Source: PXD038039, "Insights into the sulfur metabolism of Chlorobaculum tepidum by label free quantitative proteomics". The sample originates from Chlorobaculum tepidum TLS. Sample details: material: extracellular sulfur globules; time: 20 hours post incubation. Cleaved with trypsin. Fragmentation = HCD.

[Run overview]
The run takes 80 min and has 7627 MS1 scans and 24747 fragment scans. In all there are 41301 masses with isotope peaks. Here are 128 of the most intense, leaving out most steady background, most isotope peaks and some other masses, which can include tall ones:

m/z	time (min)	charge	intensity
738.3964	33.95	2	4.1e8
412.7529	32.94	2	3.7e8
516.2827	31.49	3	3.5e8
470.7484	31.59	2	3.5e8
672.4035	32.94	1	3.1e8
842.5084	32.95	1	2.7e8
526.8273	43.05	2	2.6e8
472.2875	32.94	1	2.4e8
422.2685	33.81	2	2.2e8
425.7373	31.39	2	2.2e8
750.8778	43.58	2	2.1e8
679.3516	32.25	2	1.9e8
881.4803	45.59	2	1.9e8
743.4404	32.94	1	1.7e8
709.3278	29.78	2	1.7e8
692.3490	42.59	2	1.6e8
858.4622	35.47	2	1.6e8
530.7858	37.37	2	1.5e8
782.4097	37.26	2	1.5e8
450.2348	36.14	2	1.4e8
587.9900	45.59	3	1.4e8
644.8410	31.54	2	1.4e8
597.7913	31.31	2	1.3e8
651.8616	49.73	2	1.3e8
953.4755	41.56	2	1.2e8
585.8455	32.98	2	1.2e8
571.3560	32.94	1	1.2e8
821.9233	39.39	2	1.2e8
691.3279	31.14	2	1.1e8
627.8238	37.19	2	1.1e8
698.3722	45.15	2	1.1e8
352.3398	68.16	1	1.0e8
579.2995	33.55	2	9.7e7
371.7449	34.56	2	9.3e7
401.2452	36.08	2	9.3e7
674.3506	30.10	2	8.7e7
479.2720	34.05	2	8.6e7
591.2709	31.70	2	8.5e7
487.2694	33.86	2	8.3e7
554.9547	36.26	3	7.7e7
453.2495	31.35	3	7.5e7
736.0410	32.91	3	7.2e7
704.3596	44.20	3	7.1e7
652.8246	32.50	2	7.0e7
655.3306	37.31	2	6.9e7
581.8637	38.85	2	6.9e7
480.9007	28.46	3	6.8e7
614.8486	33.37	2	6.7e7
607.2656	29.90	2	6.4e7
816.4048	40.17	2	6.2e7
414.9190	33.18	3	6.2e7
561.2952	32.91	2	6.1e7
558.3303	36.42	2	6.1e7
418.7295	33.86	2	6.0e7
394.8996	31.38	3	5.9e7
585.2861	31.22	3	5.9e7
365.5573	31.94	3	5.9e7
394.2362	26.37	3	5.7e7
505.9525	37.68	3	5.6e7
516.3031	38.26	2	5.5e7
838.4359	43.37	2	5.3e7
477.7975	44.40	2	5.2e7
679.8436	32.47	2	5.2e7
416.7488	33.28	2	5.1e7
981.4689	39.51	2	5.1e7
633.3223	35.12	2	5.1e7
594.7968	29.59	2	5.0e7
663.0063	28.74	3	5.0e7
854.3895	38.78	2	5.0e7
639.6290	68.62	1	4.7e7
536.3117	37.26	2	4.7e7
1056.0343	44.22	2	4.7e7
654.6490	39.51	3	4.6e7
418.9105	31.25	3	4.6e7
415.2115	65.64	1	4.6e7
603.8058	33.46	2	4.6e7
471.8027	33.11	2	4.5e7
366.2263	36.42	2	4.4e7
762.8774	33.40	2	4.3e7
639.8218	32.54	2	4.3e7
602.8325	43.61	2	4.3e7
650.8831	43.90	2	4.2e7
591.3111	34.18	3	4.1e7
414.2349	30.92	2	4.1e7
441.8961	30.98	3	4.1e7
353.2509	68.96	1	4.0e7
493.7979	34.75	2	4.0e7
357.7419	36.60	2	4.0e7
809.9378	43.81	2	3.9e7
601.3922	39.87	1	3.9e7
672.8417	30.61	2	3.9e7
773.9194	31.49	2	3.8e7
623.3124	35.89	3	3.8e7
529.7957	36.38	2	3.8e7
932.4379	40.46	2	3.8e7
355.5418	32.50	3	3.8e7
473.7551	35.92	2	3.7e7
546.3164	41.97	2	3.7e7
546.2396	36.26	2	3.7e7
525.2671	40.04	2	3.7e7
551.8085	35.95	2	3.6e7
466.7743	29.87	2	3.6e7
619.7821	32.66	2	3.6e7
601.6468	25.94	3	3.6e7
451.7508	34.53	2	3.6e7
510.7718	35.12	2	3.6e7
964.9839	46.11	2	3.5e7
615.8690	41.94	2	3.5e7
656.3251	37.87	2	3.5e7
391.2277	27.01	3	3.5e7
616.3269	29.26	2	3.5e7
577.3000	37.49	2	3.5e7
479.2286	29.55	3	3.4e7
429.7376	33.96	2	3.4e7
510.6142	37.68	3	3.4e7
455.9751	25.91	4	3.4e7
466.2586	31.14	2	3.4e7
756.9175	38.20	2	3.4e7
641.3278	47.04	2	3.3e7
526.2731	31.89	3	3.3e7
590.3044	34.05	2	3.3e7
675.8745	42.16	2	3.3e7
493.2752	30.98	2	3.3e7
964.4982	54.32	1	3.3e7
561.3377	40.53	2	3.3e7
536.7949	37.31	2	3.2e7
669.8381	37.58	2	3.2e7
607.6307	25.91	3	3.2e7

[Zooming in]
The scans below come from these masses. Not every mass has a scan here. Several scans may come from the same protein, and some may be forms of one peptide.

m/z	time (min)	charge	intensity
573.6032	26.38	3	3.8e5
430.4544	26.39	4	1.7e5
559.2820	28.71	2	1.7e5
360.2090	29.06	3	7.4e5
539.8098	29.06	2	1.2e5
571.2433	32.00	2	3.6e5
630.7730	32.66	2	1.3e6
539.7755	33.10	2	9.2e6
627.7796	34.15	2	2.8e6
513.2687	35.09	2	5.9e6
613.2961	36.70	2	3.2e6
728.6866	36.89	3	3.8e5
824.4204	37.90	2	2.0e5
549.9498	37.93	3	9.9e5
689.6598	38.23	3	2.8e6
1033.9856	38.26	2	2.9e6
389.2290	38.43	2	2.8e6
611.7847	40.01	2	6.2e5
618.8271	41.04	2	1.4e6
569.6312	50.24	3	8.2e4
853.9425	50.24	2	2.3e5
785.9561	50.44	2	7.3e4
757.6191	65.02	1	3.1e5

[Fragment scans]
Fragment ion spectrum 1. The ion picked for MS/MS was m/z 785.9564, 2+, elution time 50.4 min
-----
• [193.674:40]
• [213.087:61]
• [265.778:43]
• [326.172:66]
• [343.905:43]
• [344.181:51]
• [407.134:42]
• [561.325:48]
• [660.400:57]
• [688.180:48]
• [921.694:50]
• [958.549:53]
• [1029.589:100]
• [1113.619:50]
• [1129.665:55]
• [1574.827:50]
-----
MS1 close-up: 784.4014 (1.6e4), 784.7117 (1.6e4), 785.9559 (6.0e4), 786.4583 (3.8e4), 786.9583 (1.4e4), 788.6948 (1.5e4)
Best hit: ETLVVAGQLVSDLVK (fairly high, 90%)
Assigned peaks:
mz,ion
1029.589,y(10)
326.172,b(3)-H2O
213.087,b(2)-H2O
660.400,y(6)
958.549,y(9)
344.181,b(3)
561.325,y(5)

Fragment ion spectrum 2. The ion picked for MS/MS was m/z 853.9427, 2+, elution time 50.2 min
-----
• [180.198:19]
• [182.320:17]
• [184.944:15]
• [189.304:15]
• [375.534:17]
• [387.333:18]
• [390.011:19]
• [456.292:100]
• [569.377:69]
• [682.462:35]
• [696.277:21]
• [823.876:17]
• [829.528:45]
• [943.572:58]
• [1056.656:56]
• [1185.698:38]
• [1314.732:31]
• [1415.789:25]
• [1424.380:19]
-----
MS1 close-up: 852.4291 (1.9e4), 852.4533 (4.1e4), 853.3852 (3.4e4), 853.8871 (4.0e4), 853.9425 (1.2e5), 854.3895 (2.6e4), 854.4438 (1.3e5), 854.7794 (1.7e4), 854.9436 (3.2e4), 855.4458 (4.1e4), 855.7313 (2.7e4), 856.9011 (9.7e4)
Best hit: SGM[Oxidation]TEELNFILPALR (high, 99%)
Assigned peaks:
mz,ion
456.292,y(4)
569.377,y(5)
943.572,y(8)
1056.656,y(9)
829.528,y(7)
1185.698,y(10)
682.462,y(6)
1314.732,y(11)
1415.789,y(12)

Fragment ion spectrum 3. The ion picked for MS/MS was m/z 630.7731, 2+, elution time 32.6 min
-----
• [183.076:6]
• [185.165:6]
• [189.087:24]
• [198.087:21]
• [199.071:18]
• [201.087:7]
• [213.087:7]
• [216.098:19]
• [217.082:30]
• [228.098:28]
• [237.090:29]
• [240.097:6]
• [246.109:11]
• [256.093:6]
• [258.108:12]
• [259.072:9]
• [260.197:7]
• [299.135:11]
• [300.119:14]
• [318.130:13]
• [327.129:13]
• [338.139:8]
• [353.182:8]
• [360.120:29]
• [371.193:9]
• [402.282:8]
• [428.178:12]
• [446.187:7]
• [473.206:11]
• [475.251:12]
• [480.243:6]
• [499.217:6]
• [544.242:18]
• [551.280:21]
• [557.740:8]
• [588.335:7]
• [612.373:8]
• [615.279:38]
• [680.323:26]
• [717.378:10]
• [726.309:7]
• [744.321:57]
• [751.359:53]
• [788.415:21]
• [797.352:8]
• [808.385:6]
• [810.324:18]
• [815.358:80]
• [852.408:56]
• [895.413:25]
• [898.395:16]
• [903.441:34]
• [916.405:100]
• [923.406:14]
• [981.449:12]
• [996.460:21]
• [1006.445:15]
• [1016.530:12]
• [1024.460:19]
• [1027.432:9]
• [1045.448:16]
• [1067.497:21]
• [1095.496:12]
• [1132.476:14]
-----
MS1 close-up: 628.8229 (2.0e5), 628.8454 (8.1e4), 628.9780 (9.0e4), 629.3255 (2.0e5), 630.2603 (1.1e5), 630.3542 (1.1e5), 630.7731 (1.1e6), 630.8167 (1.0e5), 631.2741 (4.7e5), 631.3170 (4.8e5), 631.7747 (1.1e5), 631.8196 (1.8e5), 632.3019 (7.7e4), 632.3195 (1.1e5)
Best hit: none found

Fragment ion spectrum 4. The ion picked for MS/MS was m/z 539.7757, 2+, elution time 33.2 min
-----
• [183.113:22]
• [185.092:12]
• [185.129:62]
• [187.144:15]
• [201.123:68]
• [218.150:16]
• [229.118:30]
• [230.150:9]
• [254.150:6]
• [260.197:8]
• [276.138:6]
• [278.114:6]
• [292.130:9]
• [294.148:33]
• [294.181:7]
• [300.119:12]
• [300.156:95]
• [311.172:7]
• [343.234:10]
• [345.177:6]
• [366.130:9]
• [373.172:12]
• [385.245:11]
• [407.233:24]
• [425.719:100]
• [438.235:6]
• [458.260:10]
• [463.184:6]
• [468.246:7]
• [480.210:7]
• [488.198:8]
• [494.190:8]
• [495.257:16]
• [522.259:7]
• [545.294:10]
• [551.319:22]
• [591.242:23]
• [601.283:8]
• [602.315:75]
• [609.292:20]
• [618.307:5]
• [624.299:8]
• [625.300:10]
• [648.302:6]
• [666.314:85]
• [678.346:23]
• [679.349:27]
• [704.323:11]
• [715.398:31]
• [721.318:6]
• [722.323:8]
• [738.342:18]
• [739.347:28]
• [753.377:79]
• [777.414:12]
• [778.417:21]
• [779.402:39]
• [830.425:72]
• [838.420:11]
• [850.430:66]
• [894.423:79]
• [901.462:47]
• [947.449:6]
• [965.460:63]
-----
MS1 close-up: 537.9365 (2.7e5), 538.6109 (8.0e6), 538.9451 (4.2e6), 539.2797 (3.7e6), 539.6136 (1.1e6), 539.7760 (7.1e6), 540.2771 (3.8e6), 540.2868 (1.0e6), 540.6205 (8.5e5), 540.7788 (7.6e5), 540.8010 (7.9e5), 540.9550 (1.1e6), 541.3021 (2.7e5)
Best hit: IADIGSDLM[Oxidation]K (high, 99%)
Assigned peaks:
mz,ion
300.156,b(3)
666.314,y(6)
894.423,y(8)
602.315,y(6)-CH4SO
830.425,y(8)-CH4SO
965.460,y(9)
185.129,b(2)
901.462,y(9)-CH4SO
779.402,y(7)
294.148,y(2)
715.398,y(7)-CH4SO
407.233,y(3)
609.292,y(5)
373.172,internal-DIGS
545.294,y(5)-CH4SO
343.234,y(3)-CH4SO
458.260,y(4)-CH4SO
230.150,y(2)-CH4SO
522.259,y(4)
463.184,internal-SDLM[Oxidation]
648.302,y(6)-H2O
276.138,y(2)-H2O
947.449,y(9)-H2O

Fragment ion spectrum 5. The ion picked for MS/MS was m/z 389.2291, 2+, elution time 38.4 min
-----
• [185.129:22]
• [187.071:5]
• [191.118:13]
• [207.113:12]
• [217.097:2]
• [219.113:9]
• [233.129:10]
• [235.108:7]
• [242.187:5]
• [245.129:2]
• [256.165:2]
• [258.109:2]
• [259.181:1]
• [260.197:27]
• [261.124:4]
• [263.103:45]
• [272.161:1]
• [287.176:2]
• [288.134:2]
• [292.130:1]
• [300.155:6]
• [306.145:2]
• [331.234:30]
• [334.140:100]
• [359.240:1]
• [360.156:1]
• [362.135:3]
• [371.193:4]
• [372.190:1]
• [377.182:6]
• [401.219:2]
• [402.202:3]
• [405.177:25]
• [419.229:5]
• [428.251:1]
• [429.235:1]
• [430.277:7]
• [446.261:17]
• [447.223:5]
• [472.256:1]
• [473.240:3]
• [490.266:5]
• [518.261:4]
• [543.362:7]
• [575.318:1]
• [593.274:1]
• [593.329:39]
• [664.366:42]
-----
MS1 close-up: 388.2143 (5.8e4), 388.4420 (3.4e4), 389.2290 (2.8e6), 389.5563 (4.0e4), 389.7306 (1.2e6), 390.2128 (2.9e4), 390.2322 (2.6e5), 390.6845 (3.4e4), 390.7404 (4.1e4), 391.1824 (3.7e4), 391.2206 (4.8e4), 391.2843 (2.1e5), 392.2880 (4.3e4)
Best hit: LAFDALK (high, 99%)
Assigned peaks:
mz,ion
334.140,internal-AFD
664.366,y(6)
593.329,y(5)
331.234,y(3)
260.197,y(2)
405.177,internal-AFDA
185.129,b(2)
446.261,y(4)
300.155,internal-DAL
419.229,a(4)
490.266,a(5)
447.223,b(4)
242.187,y(2)-H2O
518.261,b(5)
575.318,y(5)-H2O
428.251,y(4)-H2O
429.235,y(4)-NH3

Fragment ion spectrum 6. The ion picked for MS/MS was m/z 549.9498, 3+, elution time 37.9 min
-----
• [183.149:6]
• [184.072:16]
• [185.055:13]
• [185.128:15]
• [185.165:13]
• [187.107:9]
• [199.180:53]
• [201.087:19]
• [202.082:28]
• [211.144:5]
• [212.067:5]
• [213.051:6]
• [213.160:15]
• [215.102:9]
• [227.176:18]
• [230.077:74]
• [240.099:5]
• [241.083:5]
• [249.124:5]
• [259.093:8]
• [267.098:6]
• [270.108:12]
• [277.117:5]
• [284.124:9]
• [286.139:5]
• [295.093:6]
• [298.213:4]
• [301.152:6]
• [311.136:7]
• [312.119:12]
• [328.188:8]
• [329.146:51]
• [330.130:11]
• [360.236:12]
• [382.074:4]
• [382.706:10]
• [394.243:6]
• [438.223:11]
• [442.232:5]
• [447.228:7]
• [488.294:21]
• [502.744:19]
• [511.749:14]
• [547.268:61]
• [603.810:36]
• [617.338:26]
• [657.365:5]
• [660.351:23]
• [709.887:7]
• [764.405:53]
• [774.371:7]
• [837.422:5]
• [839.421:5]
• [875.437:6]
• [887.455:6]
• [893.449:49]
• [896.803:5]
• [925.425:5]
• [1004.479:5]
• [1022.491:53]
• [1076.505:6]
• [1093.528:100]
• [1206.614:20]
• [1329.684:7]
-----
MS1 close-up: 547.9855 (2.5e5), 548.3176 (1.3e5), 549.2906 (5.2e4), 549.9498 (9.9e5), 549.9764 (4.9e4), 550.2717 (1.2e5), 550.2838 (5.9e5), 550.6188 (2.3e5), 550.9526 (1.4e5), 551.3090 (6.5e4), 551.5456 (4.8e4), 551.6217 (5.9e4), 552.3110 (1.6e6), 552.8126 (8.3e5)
Best hit: NDVLIAEEFEQGKR (high, 99%)
Assigned peaks:
mz,ion
1093.528,y(9)
230.077,b(2)
547.268,y(9)++
764.405,y(6)
199.180,internal-LI-CO
1022.491,y(8)
329.146,b(3)
893.449,y(7)
603.810,y(10)++
202.082,a(2)
617.338,y(5)
660.351,y(11)++
488.294,y(4)
1206.614,y(10)
502.744,y(8)-H2O++
201.087,internal-AE
227.176,internal-LI
213.160,internal-VL
185.128,internal-IA
511.749,y(8)++
185.165,internal-VL-CO
312.119,b(3)-NH3
360.236,y(3)
330.130,internal-AEE
438.223,y(7)-H2O++
382.706,y(6)++
215.102,internal-DV
187.107,internal-DV-CO
328.188,internal-DVL
259.093,internal-EE
709.887,y(12)++
447.228,y(7)++
311.136,b(3)-H2O
301.152,a(3)
875.437,y(7)-H2O
1076.505,y(9)-NH3
213.051,b(2)-NH3
1004.479,y(8)-H2O
442.232,b(4)
212.067,b(2)-H2O
277.117,internal-EF
249.124,internal-EF-CO
241.083,internal-EE-H2O
298.213,internal-LIA

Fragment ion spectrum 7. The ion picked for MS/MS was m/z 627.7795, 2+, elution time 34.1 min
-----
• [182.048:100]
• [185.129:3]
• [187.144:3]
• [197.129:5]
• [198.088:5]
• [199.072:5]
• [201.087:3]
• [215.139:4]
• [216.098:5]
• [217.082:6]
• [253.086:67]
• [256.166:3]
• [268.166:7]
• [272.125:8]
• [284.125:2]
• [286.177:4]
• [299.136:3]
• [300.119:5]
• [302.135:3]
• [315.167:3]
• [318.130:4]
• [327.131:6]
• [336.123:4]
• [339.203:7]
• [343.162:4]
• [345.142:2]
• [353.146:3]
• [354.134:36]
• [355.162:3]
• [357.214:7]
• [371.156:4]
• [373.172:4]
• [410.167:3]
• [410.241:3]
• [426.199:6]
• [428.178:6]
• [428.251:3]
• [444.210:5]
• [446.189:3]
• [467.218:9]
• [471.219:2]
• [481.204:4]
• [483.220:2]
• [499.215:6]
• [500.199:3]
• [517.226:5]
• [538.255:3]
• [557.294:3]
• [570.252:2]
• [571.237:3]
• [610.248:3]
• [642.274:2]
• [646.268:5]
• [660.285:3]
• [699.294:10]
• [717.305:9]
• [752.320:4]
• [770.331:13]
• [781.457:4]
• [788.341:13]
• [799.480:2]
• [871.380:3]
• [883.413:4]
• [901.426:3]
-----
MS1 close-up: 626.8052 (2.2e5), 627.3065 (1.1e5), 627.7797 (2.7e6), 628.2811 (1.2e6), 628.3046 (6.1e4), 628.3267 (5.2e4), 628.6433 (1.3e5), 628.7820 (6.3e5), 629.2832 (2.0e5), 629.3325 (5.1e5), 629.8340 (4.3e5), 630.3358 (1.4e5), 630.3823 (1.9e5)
Best hit: GASETAEAAITAM[Dioxidation] (fairly high, 90%)
Assigned peaks:
mz,ion
182.048,y(1)
253.086,y(2)
354.134,y(3)
770.331,b(9)-H2O
788.341,b(9)
699.294,b(8)-H2O
467.218,y(4)
717.305,b(8)
272.125,internal-AEA
357.214,internal-AAIT
268.166,internal-AIT-H2O
499.215,b(6)-H2O
428.178,b(5)-H2O
217.082,internal-SE
327.131,b(4)-H2O
199.072,internal-SE-H2O
198.088,b(3)-H2O
646.268,b(7)
517.226,b(6)
216.098,b(3)
197.129,internal-IT-H2O
300.119,internal-SET-H2O
318.130,internal-SET
343.162,internal-AEAA
215.139,internal-IT
373.172,internal-TAEA
883.413,b(10)-H2O
336.123,y(3)-H2O
286.177,internal-AIT
538.255,y(5)
446.189,b(5)
901.426,b(10)
302.135,internal-ETA
187.144,internal-IT-CO
201.087,internal-AE
256.166,internal-AAI
185.129,internal-AI
284.125,internal-ETA-H2O
345.142,b(4)

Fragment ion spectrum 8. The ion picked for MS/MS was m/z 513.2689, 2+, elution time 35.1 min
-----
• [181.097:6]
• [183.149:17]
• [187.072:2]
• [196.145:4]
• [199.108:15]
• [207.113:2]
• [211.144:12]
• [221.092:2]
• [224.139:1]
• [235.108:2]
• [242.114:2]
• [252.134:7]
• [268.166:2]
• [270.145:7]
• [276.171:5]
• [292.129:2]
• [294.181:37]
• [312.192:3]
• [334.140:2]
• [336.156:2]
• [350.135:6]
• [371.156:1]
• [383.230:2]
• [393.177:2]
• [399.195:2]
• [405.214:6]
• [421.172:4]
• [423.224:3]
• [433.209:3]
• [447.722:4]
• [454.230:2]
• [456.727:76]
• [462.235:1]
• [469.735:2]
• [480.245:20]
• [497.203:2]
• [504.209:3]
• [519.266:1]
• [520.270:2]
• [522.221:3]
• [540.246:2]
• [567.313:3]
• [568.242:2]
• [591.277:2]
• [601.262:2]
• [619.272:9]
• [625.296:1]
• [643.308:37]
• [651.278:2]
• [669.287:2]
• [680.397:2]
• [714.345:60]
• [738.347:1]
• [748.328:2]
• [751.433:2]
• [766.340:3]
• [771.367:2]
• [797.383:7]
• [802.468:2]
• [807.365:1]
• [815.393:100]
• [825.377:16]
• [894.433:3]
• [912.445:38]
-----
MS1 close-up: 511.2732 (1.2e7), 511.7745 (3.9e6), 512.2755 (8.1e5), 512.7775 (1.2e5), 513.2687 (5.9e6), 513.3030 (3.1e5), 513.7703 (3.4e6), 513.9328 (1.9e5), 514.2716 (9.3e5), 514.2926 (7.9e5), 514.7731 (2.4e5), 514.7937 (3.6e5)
Best hit: LPTAYGEFK (high, 99%)
Assigned peaks:
mz,ion
815.393,y(7)
456.727,y(8)++
714.345,y(6)
912.445,y(8)
643.308,y(5)
294.181,y(2)
480.245,y(4)
183.149,a(2)
199.108,internal-PT
211.144,b(2)
619.272,internal-PTAYGE
252.134,internal-PTA-H2O
797.383,y(7)-H2O
270.145,internal-PTA
350.135,internal-YGE
181.097,internal-PT-H2O
405.214,y(3)-H2O
276.171,y(2)-H2O
447.722,y(8)-H2O++
421.172,internal-AYGE
894.433,y(8)-H2O
423.224,y(3)
433.209,internal-PTAY
312.192,b(3)
393.177,internal-TAYG
497.203,internal-YGEF
221.092,internal-YG
399.195,y(7)-H2O++
187.072,internal-GE
292.129,internal-AYG
235.108,internal-AY
334.140,internal-GEF
383.230,b(4)
207.113,internal-AY-CO
336.156,internal-TAY
625.296,y(5)-H2O
462.235,y(4)-H2O

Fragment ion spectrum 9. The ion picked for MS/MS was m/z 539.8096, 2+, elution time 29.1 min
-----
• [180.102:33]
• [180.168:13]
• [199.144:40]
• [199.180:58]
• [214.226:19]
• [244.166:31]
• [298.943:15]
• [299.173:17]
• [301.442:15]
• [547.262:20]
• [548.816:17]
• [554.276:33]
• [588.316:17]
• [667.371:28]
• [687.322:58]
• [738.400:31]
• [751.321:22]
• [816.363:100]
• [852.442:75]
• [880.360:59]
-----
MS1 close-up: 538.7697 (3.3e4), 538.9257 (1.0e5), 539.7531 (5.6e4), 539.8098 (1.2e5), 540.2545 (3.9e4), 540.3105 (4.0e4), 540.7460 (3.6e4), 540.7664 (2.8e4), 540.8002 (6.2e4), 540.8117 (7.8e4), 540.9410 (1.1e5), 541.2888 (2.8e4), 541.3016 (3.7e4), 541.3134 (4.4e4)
Best hit: LINAIGQHGR (fairly high, 90%)
Assigned peaks:
mz,ion
852.442,y(8)
199.180,a(2)
554.276,y(5)
738.400,y(7)
667.371,y(6)
299.173,internal-INA

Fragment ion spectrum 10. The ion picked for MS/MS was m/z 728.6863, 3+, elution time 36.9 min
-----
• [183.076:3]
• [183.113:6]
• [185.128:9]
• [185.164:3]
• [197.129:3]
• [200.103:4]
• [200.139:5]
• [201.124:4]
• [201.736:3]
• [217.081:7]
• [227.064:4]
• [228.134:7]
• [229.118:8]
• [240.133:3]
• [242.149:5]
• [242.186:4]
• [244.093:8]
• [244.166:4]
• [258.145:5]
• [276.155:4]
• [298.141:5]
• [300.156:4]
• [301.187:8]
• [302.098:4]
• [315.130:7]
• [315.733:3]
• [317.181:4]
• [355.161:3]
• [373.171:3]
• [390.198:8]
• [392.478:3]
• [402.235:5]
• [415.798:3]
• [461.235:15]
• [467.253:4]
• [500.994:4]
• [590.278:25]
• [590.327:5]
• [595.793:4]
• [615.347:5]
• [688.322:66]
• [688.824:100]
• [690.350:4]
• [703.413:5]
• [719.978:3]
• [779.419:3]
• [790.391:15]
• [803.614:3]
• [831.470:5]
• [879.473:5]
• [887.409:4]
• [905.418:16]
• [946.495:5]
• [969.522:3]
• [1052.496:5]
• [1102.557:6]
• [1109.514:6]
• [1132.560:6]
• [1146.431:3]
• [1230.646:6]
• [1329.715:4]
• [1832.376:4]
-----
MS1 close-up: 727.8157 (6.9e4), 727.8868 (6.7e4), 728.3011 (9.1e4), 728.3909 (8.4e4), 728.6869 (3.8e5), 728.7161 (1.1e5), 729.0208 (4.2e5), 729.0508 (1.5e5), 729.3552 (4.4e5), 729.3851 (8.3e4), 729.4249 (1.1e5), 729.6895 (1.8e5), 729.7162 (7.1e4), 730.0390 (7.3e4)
Best hit: LKAYNLQDEGFDTVEANEK (high, 99%)
Assigned peaks:
mz,ion
688.824,b(12)-H2O++
590.278,y(5)
905.418,y(8)
461.235,y(4)
790.391,y(7)
229.118,internal-VE
390.198,y(3)
244.093,internal-QD
315.130,internal-EAN
228.134,internal-NL
217.081,internal-DT
1109.514,y(10)
1132.560,b(10)
183.113,internal-TV-H2O
831.470,b(7)
200.139,internal-KA
242.149,internal-LQ
703.413,b(6)
1052.496,y(9)
590.327,b(5)
946.495,b(8)
258.145,y(2)-H2O
276.155,y(2)
887.409,y(8)-H2O
302.098,internal-DEG
300.156,internal-VEA
201.124,internal-TV
242.186,b(2)
373.171,y(3)-NH3

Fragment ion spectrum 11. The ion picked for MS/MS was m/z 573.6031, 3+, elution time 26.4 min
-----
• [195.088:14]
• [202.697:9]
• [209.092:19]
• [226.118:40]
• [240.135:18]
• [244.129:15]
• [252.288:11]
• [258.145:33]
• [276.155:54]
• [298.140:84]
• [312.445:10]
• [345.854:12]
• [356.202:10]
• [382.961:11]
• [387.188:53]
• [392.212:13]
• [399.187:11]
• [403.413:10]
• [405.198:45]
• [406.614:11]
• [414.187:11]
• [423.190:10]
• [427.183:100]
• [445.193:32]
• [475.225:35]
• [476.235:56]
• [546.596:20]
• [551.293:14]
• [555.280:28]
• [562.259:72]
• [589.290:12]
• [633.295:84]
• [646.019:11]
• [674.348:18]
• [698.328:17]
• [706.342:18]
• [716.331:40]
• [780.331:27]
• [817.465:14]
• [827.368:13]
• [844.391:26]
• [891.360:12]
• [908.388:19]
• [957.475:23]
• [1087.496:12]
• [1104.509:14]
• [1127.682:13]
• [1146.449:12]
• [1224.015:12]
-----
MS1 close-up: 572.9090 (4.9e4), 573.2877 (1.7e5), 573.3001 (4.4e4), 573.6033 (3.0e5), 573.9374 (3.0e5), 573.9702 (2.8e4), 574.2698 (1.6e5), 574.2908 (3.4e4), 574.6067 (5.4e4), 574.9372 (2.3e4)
Best hit: DKLGHM[Oxidation]IQM[Oxidation]ASGNER (high, 99%)
Assigned peaks:
mz,ion
633.295,y(6)
562.259,y(5)
716.331,y(7)-CH4SO
226.118,b(2)-H2O
475.225,y(4)
780.331,y(7)
844.391,y(8)-CH4SO
957.475,y(9)-CH4SO
908.388,y(8)
698.328,b(6)
244.129,b(2)
1104.509,y(10)-CH4SO
551.293,b(5)
891.360,y(8)-NH3

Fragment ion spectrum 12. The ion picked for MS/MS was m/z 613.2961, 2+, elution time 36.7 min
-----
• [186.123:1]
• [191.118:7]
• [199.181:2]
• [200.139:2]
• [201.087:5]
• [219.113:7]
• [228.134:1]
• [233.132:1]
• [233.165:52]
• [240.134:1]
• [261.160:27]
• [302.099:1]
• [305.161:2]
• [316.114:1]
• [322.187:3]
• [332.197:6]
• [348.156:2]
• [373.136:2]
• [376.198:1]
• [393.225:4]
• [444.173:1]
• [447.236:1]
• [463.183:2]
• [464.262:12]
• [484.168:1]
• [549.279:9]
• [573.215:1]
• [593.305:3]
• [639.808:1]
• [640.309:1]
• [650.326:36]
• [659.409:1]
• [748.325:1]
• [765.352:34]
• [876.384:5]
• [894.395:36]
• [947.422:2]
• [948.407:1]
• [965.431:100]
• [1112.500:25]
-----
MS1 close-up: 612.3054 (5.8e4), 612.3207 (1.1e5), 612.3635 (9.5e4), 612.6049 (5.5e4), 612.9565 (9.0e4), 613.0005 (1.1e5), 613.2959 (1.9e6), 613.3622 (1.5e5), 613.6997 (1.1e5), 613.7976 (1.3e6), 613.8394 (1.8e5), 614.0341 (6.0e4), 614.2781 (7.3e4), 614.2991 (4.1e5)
Best hit: IFAEDGEAAFR (high, 99%)
Assigned peaks:
mz,ion
965.431,y(9)
233.165,a(2)
650.326,y(6)
894.395,y(8)
765.352,y(7)
261.160,b(2)
1112.500,y(10)
464.262,y(4)
219.113,internal-FA
191.118,internal-FA-CO
332.197,b(3)
876.384,y(8)-H2O
201.087,internal-AE
393.225,y(3)
322.187,y(2)
593.305,y(5)
348.156,internal-FAE
947.422,y(9)-H2O
305.161,y(2)-NH3
373.136,internal-AEDG
463.183,internal-FAED
316.114,internal-AED
376.198,y(3)-NH3
447.236,y(4)-NH3
948.407,y(9)-NH3
748.325,y(7)-NH3
302.099,internal-EDG

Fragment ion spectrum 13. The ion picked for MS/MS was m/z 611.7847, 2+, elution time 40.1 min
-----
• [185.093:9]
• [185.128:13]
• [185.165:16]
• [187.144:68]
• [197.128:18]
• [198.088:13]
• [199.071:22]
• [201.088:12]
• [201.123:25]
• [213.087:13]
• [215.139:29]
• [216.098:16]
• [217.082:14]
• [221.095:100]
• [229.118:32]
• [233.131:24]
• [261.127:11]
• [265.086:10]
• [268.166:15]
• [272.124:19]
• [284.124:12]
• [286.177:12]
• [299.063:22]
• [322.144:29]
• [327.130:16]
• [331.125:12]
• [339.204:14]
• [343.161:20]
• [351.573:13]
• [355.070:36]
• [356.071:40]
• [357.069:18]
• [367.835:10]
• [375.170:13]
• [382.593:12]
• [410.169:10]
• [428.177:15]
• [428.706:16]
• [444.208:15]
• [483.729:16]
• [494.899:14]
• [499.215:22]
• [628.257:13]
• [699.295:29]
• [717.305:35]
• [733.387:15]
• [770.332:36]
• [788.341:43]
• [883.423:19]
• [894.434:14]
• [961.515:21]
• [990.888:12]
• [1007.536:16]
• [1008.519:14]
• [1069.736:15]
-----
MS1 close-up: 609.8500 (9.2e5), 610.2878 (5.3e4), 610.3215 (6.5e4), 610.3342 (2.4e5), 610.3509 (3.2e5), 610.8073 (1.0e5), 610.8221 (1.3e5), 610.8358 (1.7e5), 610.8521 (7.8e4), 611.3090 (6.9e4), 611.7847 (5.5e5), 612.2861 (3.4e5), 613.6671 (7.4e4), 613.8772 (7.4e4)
Relative to scan 7, this peptide measures about 31.99 Da lighter. The peaks in common include scan 7's b(3), b(8) and b(9). Shifted by that mass: scan 7's y(2) to 221.095, y(3) to 322.144.
Best hit: GASETAEAAITAM (fairly high, 90%)
Assigned peaks:
mz,ion
221.095,y(2)
788.341,b(9)
770.332,b(9)-H2O
717.305,b(8)
322.144,y(3)
699.295,b(8)-H2O
499.215,b(6)-H2O
343.161,internal-AEAA
272.124,internal-AEA
883.423,b(10)-H2O
327.130,b(4)-H2O
216.098,b(3)
268.166,internal-AIT-H2O
428.177,b(5)-H2O
628.257,b(7)-H2O
198.088,b(3)-H2O
286.177,internal-AIT

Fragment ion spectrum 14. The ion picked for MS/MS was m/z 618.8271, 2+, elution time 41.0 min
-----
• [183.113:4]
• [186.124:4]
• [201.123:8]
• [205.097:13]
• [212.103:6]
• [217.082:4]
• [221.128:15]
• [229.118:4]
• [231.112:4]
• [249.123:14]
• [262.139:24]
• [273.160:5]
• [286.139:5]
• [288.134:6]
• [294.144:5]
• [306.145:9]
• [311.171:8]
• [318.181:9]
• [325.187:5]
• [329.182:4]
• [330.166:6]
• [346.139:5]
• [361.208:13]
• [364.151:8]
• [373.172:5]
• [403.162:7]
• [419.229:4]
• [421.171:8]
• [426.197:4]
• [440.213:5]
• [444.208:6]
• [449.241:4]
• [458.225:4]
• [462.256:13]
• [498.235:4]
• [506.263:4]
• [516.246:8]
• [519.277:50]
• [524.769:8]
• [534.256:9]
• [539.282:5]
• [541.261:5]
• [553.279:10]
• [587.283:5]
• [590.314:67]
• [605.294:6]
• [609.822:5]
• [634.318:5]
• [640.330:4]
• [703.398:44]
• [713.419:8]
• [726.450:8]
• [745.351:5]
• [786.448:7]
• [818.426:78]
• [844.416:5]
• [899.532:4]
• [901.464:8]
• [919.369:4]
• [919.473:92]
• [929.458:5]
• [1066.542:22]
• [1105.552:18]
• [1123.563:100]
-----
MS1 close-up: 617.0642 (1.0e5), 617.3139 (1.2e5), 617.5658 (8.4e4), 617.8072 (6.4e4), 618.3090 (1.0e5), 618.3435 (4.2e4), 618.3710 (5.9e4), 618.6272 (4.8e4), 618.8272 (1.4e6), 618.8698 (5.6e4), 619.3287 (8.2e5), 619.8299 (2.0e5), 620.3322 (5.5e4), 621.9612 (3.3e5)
Best hit: IGFTDIAGTVDK (high, 99%)
Assigned peaks:
mz,ion
1123.563,y(11)
919.473,y(9)
818.426,y(8)
590.314,y(6)
519.277,y(5)
703.398,y(7)
262.139,y(2)
1066.542,y(10)
1105.552,y(11)-H2O
221.128,internal-FT-CO
249.123,internal-FT
361.208,y(3)
205.097,internal-GF
462.256,y(4)
553.279,y(11)-H2O++
306.145,internal-GFT
534.256,b(5)
318.181,b(3)
901.464,y(9)-H2O
364.151,internal-FTD
516.246,b(5)-H2O
421.171,internal-GFTD
201.123,internal-TV
524.769,y(10)-H2O++
330.166,internal-TDI
288.134,internal-GFT-H2O
609.822,prec-H2O++
346.139,internal-FTD-H2O
373.172,internal-GTVD
231.112,internal-FT-H2O
217.082,internal-TD
506.263,a(5)
183.113,internal-TV-H2O
329.182,internal-AGTV
419.229,b(4)
229.118,internal-DI

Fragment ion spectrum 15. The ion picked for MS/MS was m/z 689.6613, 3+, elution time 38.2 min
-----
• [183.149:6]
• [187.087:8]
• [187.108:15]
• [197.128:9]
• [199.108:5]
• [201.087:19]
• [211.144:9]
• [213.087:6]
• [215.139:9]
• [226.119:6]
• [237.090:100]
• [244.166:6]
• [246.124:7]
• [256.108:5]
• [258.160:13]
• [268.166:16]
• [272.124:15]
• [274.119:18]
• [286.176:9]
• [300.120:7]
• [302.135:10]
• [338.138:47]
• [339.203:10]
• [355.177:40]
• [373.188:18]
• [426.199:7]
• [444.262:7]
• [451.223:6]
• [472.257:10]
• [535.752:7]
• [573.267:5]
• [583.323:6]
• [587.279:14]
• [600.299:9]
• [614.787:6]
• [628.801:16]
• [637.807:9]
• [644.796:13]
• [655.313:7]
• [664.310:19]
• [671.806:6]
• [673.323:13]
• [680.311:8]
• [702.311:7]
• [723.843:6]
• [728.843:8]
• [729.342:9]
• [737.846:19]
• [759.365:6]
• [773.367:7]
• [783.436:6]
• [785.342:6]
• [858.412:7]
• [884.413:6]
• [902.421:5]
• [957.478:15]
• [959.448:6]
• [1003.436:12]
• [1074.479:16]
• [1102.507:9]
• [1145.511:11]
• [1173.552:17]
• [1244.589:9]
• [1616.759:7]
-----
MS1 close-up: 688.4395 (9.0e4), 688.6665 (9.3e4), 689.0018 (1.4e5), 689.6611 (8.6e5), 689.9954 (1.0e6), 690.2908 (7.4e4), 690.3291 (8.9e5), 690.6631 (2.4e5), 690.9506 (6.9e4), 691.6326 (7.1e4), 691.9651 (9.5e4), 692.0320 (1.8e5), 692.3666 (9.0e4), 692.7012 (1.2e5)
Best hit: VSWVDNKGASETAEAAITAM[Oxidation] (high, 99%)
Assigned peaks:
mz,ion
237.090,y(2)
338.138,y(3)
355.177,b(3)-H2O
737.846,b(14)++
201.087,internal-AE
373.188,b(3)
274.119,internal-SW
1173.552,b(11)
268.166,internal-AIT-H2O
628.801,b(12)-H2O++
272.124,internal-AEA
187.108,b(2)
957.478,b(9)
587.279,b(5)
673.323,b(13)++
302.135,internal-ETA
472.257,b(4)
197.128,internal-IT-H2O
637.807,b(12)++
729.342,b(14)-H2O++ isotope
215.139,internal-IT
286.176,internal-AIT
728.843,b(14)-H2O++
773.367,b(15)++
444.262,a(4)
246.124,internal-SW-CO
1616.759,b(16)
451.223,y(4)
256.108,internal-SW-H2O

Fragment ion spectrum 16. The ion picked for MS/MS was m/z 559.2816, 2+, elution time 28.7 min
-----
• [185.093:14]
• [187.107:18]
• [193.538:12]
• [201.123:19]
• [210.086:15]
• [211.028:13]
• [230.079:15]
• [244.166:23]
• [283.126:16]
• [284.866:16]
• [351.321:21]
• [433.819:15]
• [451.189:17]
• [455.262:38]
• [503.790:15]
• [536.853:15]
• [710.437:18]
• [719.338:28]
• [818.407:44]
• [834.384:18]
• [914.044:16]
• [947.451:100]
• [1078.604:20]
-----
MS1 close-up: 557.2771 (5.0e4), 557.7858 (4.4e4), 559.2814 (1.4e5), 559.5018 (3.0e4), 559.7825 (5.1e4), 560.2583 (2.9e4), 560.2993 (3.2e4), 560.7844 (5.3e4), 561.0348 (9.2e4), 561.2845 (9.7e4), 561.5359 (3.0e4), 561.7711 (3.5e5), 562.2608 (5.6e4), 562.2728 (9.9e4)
Best hit: AVEVM[Dioxidation]TPNPK (fairly high, 90%)
Assigned peaks:
mz,ion
947.451,y(8)
818.407,y(7)
455.262,y(4)
719.338,y(6)
244.166,y(2)

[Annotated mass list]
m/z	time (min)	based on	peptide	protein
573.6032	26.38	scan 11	DKLGHM[Oxidation]IQM[Oxidation]ASGNER	ribBA
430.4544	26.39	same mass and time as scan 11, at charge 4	DKLGHM[Oxidation]IQM[Oxidation]ASGNER	ribBA
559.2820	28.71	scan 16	AVEVM[Dioxidation]TPNPK	Carbohydrate isomerase, KpsF/GutQ family (Q8KFQ2)
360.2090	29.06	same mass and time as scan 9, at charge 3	LINAIGQHGR	fbp
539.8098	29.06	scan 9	LINAIGQHGR	fbp
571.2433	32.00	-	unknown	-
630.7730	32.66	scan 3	unknown	-
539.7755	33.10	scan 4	IADIGSDLM[Oxidation]K	hppA
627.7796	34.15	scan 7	GASETAEAAITAM[Dioxidation]	soxZ
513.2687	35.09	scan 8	LPTAYGEFK	ribBA
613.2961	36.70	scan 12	IFAEDGEAAFR	aroK
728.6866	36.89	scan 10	LKAYNLQDEGFDTVEANEK	ribBA
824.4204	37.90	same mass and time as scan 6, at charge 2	NDVLIAEEFEQGKR	fbp
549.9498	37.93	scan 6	NDVLIAEEFEQGKR	fbp
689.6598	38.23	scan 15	VSWVDNKGASETAEAAITAM[Oxidation]	soxZ
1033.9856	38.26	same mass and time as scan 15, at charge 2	VSWVDNKGASETAEAAITAM[Oxidation]	soxZ
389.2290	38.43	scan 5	LAFDALK	dxr
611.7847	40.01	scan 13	GASETAEAAITAM	soxZ
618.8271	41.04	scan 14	IGFTDIAGTVDK	dxr
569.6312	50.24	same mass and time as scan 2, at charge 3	SGM[Oxidation]TEELNFILPALR	Carbohydrate isomerase, KpsF/GutQ family (Q8KFQ2)
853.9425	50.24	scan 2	SGM[Oxidation]TEELNFILPALR	Carbohydrate isomerase, KpsF/GutQ family (Q8KFQ2)
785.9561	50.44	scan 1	ETLVVAGQLVSDLVK	dxr
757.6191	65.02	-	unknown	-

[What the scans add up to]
- Scans 1, 5 and 14: 3 peptides of 1-deoxy-D-xylulose 5-phosphate reductoisomerase (dxr, Q8KG43). These scans cover residues 124-138, 308-314 and 339-350 of its 382 residues.
- Scans 2 and 16: 2 peptides of Carbohydrate isomerase, KpsF/GutQ family (CT0270, Q8KFQ2). These scans cover residues 77-91 and 244-253 of its 299 residues.
- Scans 6 and 9: 2 peptides of Fructose-1,6-bisphosphatase class 1 (fbp, Q8KFG8). These scans cover residues 76-85 and 320-333 of its 333 residues.
- Scans 7, 13 and 15: 2 peptides of Sulfur oxidation protein SoxZ (soxZ, Q8KDM8). These scans cover residues 82-101 of its 101 residues.
- Scans 8, 10 and 11: 3 peptides of Riboflavin biosynthesis protein RibBA (ribBA, Q8KC35). These scans cover residues 219-227, 310-328 and 396-410 of its 427 residues.